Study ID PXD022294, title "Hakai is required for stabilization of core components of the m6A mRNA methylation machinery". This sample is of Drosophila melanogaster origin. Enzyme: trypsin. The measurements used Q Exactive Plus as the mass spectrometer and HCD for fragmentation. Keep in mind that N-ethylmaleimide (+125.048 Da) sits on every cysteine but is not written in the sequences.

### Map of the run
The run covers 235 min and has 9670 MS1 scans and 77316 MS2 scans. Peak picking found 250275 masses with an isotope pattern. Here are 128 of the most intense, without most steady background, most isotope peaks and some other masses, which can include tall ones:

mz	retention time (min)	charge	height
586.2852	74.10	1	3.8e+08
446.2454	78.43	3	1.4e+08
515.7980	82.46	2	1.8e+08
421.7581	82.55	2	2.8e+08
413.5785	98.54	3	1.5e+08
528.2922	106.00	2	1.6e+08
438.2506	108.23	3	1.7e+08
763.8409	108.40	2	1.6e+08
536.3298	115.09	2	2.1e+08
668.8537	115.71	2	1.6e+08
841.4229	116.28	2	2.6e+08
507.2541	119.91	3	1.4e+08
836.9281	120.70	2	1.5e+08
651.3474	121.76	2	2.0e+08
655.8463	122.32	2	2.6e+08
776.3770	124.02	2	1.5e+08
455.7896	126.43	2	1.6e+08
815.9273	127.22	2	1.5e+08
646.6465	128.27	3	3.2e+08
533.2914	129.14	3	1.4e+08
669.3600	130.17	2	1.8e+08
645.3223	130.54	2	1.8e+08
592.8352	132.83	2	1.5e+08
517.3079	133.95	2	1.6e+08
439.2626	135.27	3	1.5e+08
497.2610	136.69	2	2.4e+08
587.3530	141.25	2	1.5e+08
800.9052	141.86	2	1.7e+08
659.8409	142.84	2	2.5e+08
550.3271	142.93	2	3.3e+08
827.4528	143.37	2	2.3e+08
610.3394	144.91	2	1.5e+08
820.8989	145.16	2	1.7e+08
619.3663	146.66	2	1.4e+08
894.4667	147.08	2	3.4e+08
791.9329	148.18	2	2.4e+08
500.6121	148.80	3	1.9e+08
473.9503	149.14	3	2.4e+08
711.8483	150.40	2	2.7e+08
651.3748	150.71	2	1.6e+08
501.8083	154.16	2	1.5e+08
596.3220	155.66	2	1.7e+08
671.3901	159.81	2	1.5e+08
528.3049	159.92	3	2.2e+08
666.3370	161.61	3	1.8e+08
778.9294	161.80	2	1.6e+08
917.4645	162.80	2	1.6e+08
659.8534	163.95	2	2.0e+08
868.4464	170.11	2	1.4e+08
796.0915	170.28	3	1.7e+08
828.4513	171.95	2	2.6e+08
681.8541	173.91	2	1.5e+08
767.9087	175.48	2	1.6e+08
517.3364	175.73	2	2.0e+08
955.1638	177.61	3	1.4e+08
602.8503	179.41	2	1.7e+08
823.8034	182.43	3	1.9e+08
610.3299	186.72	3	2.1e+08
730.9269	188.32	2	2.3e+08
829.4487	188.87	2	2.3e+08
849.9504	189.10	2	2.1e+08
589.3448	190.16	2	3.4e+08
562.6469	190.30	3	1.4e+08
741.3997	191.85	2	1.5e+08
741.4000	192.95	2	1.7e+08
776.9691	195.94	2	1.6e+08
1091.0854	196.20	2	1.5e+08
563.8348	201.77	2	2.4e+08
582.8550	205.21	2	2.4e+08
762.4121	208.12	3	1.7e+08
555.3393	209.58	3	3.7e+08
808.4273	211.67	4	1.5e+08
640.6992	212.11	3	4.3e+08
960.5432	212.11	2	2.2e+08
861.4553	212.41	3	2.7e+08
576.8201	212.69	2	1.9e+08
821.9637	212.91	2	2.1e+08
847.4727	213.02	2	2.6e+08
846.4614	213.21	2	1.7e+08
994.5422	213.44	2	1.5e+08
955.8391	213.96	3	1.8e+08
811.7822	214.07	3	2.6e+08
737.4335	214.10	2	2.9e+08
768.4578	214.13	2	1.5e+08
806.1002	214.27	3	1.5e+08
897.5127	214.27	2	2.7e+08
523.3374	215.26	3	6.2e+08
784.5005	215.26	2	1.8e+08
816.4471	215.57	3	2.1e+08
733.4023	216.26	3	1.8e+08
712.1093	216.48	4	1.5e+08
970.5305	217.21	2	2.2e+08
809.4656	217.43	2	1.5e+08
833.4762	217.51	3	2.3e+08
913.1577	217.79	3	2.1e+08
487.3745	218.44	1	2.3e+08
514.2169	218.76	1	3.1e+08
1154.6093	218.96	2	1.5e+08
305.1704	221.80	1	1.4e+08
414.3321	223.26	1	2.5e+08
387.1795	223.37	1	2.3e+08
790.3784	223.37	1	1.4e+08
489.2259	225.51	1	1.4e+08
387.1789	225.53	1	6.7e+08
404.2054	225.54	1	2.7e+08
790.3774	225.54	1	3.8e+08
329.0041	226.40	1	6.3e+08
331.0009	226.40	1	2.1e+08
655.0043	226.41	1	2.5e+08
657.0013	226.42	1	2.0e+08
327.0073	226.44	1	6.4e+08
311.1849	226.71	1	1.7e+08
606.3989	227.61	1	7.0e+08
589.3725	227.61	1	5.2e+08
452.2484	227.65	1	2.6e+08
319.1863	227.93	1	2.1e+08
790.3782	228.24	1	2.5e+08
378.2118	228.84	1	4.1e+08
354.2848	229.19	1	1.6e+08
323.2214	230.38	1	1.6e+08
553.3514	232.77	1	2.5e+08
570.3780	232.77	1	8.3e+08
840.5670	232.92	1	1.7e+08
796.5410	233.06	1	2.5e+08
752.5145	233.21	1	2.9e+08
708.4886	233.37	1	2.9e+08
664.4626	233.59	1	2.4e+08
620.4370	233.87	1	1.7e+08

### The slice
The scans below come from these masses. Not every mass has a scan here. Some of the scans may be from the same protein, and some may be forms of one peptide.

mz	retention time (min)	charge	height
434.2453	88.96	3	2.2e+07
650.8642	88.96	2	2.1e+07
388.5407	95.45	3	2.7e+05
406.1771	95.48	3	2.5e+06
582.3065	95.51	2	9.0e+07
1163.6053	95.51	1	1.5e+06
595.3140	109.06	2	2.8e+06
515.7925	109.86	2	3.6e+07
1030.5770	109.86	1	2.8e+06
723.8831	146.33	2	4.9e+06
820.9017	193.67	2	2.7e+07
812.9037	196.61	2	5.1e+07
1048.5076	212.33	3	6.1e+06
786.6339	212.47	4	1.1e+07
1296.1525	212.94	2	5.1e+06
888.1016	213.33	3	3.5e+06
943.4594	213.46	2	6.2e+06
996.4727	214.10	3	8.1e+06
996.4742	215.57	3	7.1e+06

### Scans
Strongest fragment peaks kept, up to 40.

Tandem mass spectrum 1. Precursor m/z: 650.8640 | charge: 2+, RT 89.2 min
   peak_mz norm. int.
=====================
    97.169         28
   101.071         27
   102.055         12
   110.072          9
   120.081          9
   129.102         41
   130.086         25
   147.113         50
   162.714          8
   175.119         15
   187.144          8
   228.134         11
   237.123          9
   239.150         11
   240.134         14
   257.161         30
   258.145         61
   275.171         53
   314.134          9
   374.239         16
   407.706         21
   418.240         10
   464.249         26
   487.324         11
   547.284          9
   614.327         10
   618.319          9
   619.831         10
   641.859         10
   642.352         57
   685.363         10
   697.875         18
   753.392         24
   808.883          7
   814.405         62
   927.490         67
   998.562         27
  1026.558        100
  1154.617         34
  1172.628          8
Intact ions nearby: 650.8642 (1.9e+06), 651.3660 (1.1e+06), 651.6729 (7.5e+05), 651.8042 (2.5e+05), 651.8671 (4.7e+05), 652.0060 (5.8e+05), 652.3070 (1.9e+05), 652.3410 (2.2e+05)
Shortlist:
1) NRETIAELVQK: 99%
Peak labels:
y1 147.11
y2 275.17
y3 374.24
y4 487.32
b5 614.33
b6 685.36
b7 814.41
b7++ 407.71
b8 927.49
b8++ 464.25
b9 1026.56
b10 1154.62
y1-H2O 129.10
y1-NH3 130.09
y2-H2O 257.16
y2-NH3 258.15
a9 998.56
parent-H2O++ 641.86
parent-NH3++ 642.35
int(VQ) 228.13
immonium Q 101.07
immonium E 102.06

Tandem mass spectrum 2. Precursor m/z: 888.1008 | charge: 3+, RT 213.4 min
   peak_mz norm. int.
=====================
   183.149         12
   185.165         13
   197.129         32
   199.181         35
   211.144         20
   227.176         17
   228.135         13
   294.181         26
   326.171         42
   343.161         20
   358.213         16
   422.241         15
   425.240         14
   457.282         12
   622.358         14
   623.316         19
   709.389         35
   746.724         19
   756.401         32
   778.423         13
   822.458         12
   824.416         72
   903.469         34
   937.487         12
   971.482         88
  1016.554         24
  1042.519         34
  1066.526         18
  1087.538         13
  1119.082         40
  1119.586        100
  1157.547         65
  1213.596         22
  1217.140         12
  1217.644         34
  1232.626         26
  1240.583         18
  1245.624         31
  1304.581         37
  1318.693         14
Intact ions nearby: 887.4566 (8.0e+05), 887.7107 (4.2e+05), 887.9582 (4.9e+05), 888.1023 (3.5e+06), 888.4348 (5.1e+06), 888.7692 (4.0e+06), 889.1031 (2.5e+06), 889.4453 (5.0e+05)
Shortlist:
1) DPLVFDVNDPM[+15.9949]HLDFIYAAANLR: 40%
2) anything else: 60%
Peak labels:
y7 778.42
y14++ 824.42
b3 326.17
b4 425.24

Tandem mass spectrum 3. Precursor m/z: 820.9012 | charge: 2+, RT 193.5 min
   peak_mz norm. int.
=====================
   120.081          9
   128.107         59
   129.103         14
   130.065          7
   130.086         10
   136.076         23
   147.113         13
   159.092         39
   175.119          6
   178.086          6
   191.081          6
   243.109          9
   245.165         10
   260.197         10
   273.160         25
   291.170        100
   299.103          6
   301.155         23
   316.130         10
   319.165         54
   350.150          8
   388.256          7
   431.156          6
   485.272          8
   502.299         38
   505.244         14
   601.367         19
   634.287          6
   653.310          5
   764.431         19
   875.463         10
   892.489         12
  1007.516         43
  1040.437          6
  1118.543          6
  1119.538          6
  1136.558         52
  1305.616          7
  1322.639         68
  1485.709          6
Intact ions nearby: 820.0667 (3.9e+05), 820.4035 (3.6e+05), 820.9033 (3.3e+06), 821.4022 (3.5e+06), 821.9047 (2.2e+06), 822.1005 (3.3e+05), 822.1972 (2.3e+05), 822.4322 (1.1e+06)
Shortlist:
1) [+42.0106]-LYWEDQYVNQIK: 80%
2) anything else: 20%
Peak labels:
y1 147.11
y2 260.20
y3 388.26
y4 502.30
y5 601.37
y6 764.43
y7 892.49
y8 1007.52
y9 1136.56
y10 1322.64
y11 1485.71
b2 319.17
b3 505.24
b4 634.29
b7 1040.44
y1-H2O 129.10
y1-NH3 130.09
y4-NH3 485.27
y7-NH3 875.46
y9-H2O 1118.54
y9-NH3 1119.54
y10-NH3 1305.62
y10-NH3++ 653.31
b2-H2O 301.16
a1 128.11
a2 291.17
int(NQ) 243.11
int(WE) 316.13
int(YW) 350.15
int(WED) 431.16
immonium Y 136.08
immonium W 159.09

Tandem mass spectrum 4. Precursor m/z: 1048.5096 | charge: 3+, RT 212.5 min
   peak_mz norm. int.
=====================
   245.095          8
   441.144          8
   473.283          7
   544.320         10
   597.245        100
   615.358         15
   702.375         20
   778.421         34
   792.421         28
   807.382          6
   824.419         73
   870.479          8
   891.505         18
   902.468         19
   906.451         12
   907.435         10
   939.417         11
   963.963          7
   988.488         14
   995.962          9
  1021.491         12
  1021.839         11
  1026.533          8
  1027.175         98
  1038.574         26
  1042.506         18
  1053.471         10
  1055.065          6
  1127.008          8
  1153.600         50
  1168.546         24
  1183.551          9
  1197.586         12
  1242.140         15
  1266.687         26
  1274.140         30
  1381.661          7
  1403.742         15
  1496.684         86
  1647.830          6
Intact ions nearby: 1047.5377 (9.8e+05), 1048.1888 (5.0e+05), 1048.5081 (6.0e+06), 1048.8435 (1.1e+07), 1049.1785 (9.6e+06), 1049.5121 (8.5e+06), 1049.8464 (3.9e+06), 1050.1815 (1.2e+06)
Shortlist:
1) RCPDPLVFDVNDPM[+15.9949]HLDFIYAAANLR: 99%
Peak labels:
y4 473.28
y5 544.32
y6 615.36
y7 778.42
y8 891.51
y9 1038.57
y10 1153.60
y11 1266.69
y12 1403.74
y12++ 702.38
y14 1647.83
y14++ 824.42
y17++ 988.49
y22++ 1274.14
b4 597.25
b6 807.38
b7 906.45
b9 1168.55
b11 1381.66
b12 1496.68
b15++ 939.42
b16++ 995.96
b17++ 1053.47
b18++ 1127.01
b19++ 1183.55
y14-CH4SO++ 792.42
y22-CH4SO++ 1242.14
parent-CH4SO+++ 1027.18
parent-H2O+++ 1042.51
int(PM[+15.9949]) 245.10
int(CPD) 441.14

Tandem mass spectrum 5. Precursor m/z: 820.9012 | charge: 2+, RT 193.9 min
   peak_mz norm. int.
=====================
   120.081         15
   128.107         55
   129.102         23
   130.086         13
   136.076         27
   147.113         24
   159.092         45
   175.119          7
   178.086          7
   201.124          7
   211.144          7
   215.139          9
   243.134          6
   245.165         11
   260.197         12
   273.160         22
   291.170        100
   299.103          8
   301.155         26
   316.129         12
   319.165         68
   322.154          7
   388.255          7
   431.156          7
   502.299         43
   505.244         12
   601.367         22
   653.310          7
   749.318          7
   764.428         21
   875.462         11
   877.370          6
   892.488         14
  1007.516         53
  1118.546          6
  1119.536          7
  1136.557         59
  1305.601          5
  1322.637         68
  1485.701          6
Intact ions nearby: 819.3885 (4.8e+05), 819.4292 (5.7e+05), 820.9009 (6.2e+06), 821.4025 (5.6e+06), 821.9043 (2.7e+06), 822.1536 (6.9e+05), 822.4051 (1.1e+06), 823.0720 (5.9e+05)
Shortlist:
1) [+42.0106]-LYWEDQYVNQIK: 80%
2) anything else: 20%
Peak labels:
y1 147.11
y2 260.20
y3 388.26
y4 502.30
y5 601.37
y6 764.43
y7 892.49
y8 1007.52
y9 1136.56
y10 1322.64
y11 1485.70
b2 319.17
b3 505.24
b5 749.32
b6 877.37
y1-H2O 129.10
y1-NH3 130.09
y7-NH3 875.46
y9-H2O 1118.55
y9-NH3 1119.54
y10-NH3 1305.60
y10-NH3++ 653.31
b2-H2O 301.16
a1 128.11
a2 291.17
int(WE) 316.13
int(WED) 431.16
immonium Y 136.08
immonium W 159.09

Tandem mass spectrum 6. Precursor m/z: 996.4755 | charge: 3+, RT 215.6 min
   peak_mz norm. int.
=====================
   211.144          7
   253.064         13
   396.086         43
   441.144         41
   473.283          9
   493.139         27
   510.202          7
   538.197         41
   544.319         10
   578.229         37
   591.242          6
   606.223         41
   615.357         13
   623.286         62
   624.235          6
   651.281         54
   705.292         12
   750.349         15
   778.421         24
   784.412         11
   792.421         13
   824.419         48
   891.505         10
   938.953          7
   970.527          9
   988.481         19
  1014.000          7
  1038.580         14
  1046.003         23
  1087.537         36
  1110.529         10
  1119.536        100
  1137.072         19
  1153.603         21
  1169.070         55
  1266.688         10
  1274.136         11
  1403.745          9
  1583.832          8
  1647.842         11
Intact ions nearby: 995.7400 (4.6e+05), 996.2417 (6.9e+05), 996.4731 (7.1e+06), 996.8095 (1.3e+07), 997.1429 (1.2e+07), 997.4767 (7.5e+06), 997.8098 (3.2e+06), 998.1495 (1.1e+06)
Compared with scan 4, this peptide measures about 156.10 Da lighter. Recurring here: that scan's y9, y10, y11, y12, y14, y14++, y17++ and y22++. Shifted by that mass: that scan's b4 to 441.14 (b3 here), b6 to 651.28 (b5 here), b7 to 750.35 (b6 here).
Shortlist:
1) CPDPLVFDVNDPM[+15.9949]HLDFIYAAANLR: 99%
Peak labels:
y4 473.28
y5 544.32
y6 615.36
y7 778.42
y8 891.51
y9 1038.58
y10 1153.60
y11 1266.69
y12 1403.75
y14 1647.84
y14++ 824.42
y16++ 938.95
y17++ 988.48
y18++ 1046.00
y19++ 1119.54
y20++ 1169.07
y22++ 1274.14
b3 441.14
b4 538.20
b5 651.28
b6 750.35
y14-CH4SO 1583.83
y14-CH4SO++ 792.42
y18-CH4SO++ 1014.00
y19-CH4SO++ 1087.54
y19-H2O++ 1110.53
y20-CH4SO++ 1137.07
a4 510.20
a5 623.29
int(PL) 211.14

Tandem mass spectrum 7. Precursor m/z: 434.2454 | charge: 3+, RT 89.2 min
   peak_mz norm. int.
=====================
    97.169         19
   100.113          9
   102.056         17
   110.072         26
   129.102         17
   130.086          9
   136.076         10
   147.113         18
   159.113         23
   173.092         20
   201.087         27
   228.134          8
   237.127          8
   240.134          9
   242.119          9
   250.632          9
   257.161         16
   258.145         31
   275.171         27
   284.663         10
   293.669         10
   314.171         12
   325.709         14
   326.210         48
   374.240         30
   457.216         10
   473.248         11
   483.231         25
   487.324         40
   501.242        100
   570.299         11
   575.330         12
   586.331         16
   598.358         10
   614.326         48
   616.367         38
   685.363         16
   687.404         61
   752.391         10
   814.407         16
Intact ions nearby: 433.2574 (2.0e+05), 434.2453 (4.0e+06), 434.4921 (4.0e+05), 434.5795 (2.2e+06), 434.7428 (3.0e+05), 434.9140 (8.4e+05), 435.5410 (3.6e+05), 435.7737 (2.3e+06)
The same neutral mass as scan 1, at another charge and at about the same time. Recurring here: that scan's b5, b6, b7, y1, y2, y3 and y4.
Shortlist:
1) NRETIAELVQK: 99%
Peak labels:
y1 147.11
y2 275.17
y3 374.24
y4 487.32
y5 616.37
y6 687.40
b4 501.24
b5 614.33
b6 685.36
b7 814.41
y1-H2O 129.10
y1-NH3 130.09
y2-H2O 257.16
y2-NH3 258.15
y5-H2O 598.36
b4-H2O 483.23
b4-H2O++ 242.12
a4 473.25
a5 586.33
int(AE-CO) 173.09
int(AE) 201.09
int(VQ) 228.13
int(IAE) 314.17
immonium E 102.06

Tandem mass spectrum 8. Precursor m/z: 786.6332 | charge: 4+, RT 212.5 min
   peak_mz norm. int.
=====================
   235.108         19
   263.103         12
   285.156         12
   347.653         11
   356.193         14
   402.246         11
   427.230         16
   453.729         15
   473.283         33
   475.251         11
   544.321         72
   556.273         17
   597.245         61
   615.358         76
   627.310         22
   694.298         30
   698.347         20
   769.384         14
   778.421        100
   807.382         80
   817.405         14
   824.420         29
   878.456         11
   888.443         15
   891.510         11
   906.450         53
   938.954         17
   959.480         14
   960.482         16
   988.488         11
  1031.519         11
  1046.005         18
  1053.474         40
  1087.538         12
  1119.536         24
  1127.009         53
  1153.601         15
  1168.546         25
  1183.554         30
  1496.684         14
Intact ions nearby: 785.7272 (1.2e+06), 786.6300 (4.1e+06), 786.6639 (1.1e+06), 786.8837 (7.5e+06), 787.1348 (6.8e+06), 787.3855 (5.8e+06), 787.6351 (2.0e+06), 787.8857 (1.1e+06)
Same neutral mass as scan 4, at another charge and at about the same time. Shared peaks include that scan's y4, y5, y6, y7, y8, y10, y14++ and y17++.
Shortlist:
1) RCPDPLVFDVNDPM[+15.9949]HLDFIYAAANLR: 99%
Peak labels:
y3 402.25
y4 473.28
y5 544.32
y6 615.36
y7 778.42
y8 891.51
y10 1153.60
y14++ 824.42
y16++ 938.95
y17++ 988.49
y18++ 1046.01
y19++ 1119.54
y21+++ 817.41
b4 597.25
b5 694.30
b5++ 347.65
b6 807.38
b7 906.45
b7++ 453.73
b9 1168.55
b12 1496.68
b17++ 1053.47
b18++ 1127.01
b19++ 1183.55
y19-CH4SO++ 1087.54
b7-H2O 888.44
a7 878.46
int(YA) 235.11
int(FD) 263.10

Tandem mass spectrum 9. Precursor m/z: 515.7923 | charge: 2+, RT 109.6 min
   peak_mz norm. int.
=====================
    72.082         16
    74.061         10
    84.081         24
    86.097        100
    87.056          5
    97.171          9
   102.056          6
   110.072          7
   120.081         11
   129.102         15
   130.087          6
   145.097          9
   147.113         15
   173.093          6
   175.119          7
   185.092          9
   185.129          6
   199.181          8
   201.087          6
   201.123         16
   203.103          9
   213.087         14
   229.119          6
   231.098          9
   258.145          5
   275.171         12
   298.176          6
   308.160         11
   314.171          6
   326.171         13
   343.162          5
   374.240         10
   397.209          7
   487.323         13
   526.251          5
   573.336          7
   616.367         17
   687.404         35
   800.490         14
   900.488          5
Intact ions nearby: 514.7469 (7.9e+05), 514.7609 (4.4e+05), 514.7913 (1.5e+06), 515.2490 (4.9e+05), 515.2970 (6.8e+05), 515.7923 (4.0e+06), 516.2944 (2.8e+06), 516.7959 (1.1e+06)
Compared with scan 1, the neutral mass is about 270.14 Da lighter. Recurring here: that scan's y1, y2, y3 and y4.
Shortlist:
1) ETIAELVQK: 99%
Peak labels:
y1 147.11
y2 275.17
y3 374.24
y4 487.32
y5 616.37
y6 687.40
y7 800.49
b2 231.10
y1-H2O 129.10
y1-NH3 130.09
y2-NH3 258.15
b2-H2O 213.09
b3-H2O 326.17
b4-H2O 397.21
b5-H2O 526.25
a1 102.06
a2 203.10
int(AE-CO) 173.09
int(IA) 185.13
int(AE) 201.09
int(IAE) 314.17
immonium V 72.08
immonium T 74.06
immonium K-NH3 84.08
immonium L/I 86.10

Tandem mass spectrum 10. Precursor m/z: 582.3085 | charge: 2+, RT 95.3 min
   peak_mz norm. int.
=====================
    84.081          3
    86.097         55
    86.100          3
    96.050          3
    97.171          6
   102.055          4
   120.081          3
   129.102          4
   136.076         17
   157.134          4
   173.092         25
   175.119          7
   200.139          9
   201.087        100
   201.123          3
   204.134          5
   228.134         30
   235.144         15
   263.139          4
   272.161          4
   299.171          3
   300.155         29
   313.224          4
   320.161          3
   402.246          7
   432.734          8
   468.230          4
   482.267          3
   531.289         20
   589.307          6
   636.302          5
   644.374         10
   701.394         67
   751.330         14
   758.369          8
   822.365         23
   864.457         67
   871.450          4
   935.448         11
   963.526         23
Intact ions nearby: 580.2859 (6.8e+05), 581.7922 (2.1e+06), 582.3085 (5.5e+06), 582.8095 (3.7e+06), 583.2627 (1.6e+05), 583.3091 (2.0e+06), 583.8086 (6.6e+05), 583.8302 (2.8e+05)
Shortlist:
1) AEVYGIEQVR: 99%
Peak labels:
y1 175.12
y3 402.25
y4 531.29
y5 644.37
y6 701.39
y7 864.46
y7++ 432.73
y8 963.53
y8++ 482.27
b2 201.09
b3 300.16
a2 173.09
a3 272.16
int(QV-CO) 200.14
int(QV) 228.13
int(VY-CO) 235.14
int(VY) 263.14
int(VYG) 320.16
immonium L/I 86.10
immonium E 102.06
immonium Y 136.08

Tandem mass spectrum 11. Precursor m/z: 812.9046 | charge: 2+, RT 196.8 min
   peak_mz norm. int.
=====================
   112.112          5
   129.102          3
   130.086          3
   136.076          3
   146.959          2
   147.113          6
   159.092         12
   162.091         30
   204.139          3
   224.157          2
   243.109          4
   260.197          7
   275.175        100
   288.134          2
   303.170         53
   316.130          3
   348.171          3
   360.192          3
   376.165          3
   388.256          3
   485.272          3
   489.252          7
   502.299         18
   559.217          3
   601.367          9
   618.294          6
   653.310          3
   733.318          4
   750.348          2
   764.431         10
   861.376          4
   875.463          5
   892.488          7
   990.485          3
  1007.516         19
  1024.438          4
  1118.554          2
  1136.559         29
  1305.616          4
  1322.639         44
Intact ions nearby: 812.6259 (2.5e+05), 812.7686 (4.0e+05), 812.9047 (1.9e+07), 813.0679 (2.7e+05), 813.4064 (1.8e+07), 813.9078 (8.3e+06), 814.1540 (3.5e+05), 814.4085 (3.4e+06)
Shortlist:
1) [+26.0157]-LYWEDQYVNQIK: 75%
2) anything else: 25%
Peak labels:
y1 147.11
y2 260.20
y3 388.26
y4 502.30
y5 601.37
y6 764.43
y7 892.49
y8 1007.52
y9 1136.56
y10 1322.64
b2 303.17
b3 489.25
b4 618.29
b5 733.32
b6 861.38
b7 1024.44
y1-H2O 129.10
y1-NH3 130.09
y4-NH3 485.27
y7-NH3 875.46
y8-NH3 990.49
y9-H2O 1118.55
y10-NH3 1305.62
y10-NH3++ 653.31
a1 112.11
a2 275.18
int(NQ) 243.11
int(WE-CO) 288.13
int(WE) 316.13
int(WEDQ) 559.22
immonium Y 136.08
immonium W 159.09

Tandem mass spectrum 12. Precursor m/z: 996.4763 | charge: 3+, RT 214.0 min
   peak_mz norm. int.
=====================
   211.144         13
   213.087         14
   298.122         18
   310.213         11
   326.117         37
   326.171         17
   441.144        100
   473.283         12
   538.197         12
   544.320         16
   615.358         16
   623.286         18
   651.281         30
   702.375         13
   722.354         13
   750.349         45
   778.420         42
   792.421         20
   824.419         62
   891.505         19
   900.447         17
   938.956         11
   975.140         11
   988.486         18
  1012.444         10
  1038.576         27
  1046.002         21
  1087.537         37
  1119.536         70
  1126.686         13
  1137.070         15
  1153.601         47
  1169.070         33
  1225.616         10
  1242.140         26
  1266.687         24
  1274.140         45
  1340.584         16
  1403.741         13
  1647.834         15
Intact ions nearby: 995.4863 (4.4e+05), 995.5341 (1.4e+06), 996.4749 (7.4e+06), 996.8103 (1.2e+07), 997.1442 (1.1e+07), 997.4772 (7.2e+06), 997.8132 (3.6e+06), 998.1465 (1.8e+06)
The same precursor as scan 6, but 2 min earlier. Recurring here: scan 6's y14, y14++, y16++, y17++, y18++, y19++, y20++ and y22++.
Shortlist:
1) CPDPLVFDVNDPM[+15.9949]HLDFIYAAANLR: 99%
Peak labels:
y4 473.28
y5 544.32
y6 615.36
y7 778.42
y8 891.51
y9 1038.58
y10 1153.60
y11 1266.69
y12 1403.74
y12++ 702.38
y14 1647.83
y14++ 824.42
y16++ 938.96
y17++ 988.49
y18++ 1046.00
y19++ 1119.54
y20++ 1169.07
y21++ 1225.62
y22++ 1274.14
b2 326.12
b3 441.14
b4 538.20
b5 651.28
b6 750.35
b8 1012.44
b11 1340.58
y14-CH4SO++ 792.42
y19-CH4SO++ 1087.54
y20-CH4SO++ 1137.07
y22-CH4SO++ 1242.14
a2 298.12
a5 623.29
a6 722.35
parent-CH4SO+++ 975.14
int(PL) 211.14
int(PD) 213.09
int(PLV) 310.21
int(DPL) 326.17

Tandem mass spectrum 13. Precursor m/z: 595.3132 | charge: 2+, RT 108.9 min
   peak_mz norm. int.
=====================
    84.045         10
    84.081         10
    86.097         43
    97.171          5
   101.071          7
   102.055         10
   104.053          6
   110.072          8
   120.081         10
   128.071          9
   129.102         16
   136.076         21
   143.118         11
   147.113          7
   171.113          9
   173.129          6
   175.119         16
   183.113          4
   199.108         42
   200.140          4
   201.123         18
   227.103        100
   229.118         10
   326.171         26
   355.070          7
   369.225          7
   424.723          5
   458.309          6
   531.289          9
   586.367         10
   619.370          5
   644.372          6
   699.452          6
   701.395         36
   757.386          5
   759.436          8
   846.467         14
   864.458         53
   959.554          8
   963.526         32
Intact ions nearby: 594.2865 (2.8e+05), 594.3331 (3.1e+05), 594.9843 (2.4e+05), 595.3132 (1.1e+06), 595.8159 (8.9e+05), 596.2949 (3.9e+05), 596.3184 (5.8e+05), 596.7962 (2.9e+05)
Relative to scan 10, this peptide measures about 26.01 Da heavier. Recurring here: scan 10's y1, y4, y5, y6, y7 and y8. Moved by the same mass: scan 10's b2 to 227.10, b3 to 326.17.
Shortlist:
1) [+26.0157]-AEVYGIEQVR: 80%
2) anything else: 20%
Peak labels:
y1 175.12
y4 531.29
y5 644.37
y6 701.40
y7 864.46
y8 963.53
b2 227.10
b3 326.17
a2 199.11
int(GI-CO) 143.12
int(GI) 171.11
int(EV-CO) 201.12
int(EV) 229.12
immonium E-H2O 84.05
immonium L/I 86.10
immonium Q 101.07
immonium E 102.06
immonium Y 136.08

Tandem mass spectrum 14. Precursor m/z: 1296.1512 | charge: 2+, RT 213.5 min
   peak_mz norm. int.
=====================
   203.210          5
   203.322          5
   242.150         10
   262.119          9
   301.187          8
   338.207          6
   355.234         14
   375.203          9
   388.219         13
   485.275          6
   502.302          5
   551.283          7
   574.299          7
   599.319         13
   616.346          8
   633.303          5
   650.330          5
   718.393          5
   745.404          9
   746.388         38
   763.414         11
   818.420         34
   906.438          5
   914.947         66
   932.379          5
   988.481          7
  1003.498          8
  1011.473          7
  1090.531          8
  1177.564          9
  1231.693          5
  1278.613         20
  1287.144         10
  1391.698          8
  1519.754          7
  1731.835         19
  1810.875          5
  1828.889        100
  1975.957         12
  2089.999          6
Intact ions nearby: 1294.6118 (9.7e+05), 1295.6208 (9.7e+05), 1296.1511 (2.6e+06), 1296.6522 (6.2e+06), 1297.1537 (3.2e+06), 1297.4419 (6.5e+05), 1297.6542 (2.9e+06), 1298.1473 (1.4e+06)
Shortlist:
1) QLLFNFPPDQITSSGQPFWSGPK: 99%
Peak labels:
y3 301.19
y4 388.22
y5 574.30
y7 818.42
y9 1003.50
y10 1090.53
y11 1177.56
y12 1278.61
y13 1391.70
y14 1519.75
y16 1731.84
y17 1828.89
y17++ 914.95
y18 1975.96
y18++ 988.48
y19 2090.00
b2 242.15
b3 355.23
b4 502.30
b5 616.35
b6 763.41
y17-H2O 1810.88
y17-NH3++ 906.44
b3-NH3 338.21
b4-NH3 485.28
b5-NH3 599.32
b6-H2O 745.40
b6-NH3 746.39
parent-H2O++ 1287.14
int(FN) 262.12
int(LFN) 375.20
int(PPDQI) 551.28

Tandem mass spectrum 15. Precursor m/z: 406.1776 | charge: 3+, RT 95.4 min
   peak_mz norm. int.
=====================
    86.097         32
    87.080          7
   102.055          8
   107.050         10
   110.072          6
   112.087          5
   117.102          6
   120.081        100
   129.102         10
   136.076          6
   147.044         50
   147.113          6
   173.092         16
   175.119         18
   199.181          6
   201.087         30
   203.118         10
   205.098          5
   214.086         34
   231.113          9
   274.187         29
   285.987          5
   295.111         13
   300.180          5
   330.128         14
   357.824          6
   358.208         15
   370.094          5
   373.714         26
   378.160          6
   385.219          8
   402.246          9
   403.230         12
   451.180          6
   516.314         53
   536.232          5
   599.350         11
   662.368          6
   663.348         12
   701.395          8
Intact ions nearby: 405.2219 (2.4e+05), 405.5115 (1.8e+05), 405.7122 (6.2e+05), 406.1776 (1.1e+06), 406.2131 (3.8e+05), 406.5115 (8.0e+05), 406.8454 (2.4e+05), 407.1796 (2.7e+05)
Shortlist:
1) AEVYGIEQVR with an iron(III) ion in place of three protons (+52.911 Da) (unlocalised): 40%
2) anything else: 60%
Peak labels:
y1 175.12
y2 274.19
y3 402.25
b2 201.09
y3-NH3 385.22
a2 173.09
immonium L/I 86.10
immonium E 102.06
immonium R-NH3 112.09
immonium Y 136.08

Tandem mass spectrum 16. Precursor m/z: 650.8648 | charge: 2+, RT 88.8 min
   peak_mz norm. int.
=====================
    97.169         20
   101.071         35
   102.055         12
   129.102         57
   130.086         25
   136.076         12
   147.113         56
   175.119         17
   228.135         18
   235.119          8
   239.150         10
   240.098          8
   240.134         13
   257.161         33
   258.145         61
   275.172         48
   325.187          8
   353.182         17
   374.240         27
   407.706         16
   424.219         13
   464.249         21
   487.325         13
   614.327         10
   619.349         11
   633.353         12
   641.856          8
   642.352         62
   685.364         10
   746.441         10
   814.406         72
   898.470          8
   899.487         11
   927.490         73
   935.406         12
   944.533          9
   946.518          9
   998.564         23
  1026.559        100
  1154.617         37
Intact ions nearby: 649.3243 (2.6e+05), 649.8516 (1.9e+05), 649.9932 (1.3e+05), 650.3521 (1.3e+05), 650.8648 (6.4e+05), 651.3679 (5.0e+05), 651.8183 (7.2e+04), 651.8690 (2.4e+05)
The same neutral mass as scan 7, at another charge and at about the same time. Shared peaks include scan 7's b5, b6, b7, y1, y2, y3 and y4.
Shortlist:
1) NRETIAELVQK: 99%
Peak labels:
y1 147.11
y2 275.17
y3 374.24
y4 487.33
b5 614.33
b6 685.36
b7 814.41
b7++ 407.71
b8 927.49
b8++ 464.25
b9 1026.56
b10 1154.62
y1-H2O 129.10
y1-NH3 130.09
y2-H2O 257.16
y2-NH3 258.15
a9 998.56
parent-H2O++ 641.86
parent-NH3++ 642.35
int(VQ) 228.14
immonium Q 101.07
immonium E 102.06

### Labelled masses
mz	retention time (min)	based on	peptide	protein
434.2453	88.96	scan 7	NRETIAELVQK	Uba1
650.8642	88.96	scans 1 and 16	NRETIAELVQK	Uba1
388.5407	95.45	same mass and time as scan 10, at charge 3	AEVYGIEQVR	Uba1
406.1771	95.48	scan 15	AEVYGIEQVR plus an iron(III) ion in place of three protons (+52.911 Da), site not determined (only a guess)	Uba1, if the peptide is right
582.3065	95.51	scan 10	AEVYGIEQVR	Uba1
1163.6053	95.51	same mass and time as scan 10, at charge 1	AEVYGIEQVR	Uba1
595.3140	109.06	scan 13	[+26.0157]-AEVYGIEQVR (uncertain)	Uba1, if the peptide is right
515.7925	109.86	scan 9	ETIAELVQK	Uba1
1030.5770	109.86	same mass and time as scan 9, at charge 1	ETIAELVQK	Uba1
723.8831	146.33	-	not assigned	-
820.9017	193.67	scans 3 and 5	[+42.0106]-LYWEDQYVNQIK (uncertain)	Uba1, if the peptide is right
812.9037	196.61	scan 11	[+26.0157]-LYWEDQYVNQIK (uncertain)	Uba1, if the peptide is right
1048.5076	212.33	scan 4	RCPDPLVFDVNDPM[+15.9949]HLDFIYAAANLR	Uba1
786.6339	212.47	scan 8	RCPDPLVFDVNDPM[+15.9949]HLDFIYAAANLR	Uba1
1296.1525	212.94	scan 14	QLLFNFPPDQITSSGQPFWSGPK	Uba1
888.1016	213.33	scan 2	DPLVFDVNDPM[+15.9949]HLDFIYAAANLR (only a guess)	Uba1, if the peptide is right
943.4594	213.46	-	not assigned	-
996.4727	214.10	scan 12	CPDPLVFDVNDPM[+15.9949]HLDFIYAAANLR	Uba1
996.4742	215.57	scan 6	CPDPLVFDVNDPM[+15.9949]HLDFIYAAANLR	Uba1

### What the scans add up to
- Scans 1, 4, 6, 7, 8, 9, 10, 12, 14 and 16: 6 peptides of E1 ubiquitin-activating enzyme (Uba1, Q8T0L3). These scans cover residues 859-928 of its 1191 residues. Scans 2, 3, 5, 11, 13 and 15 may belong here too.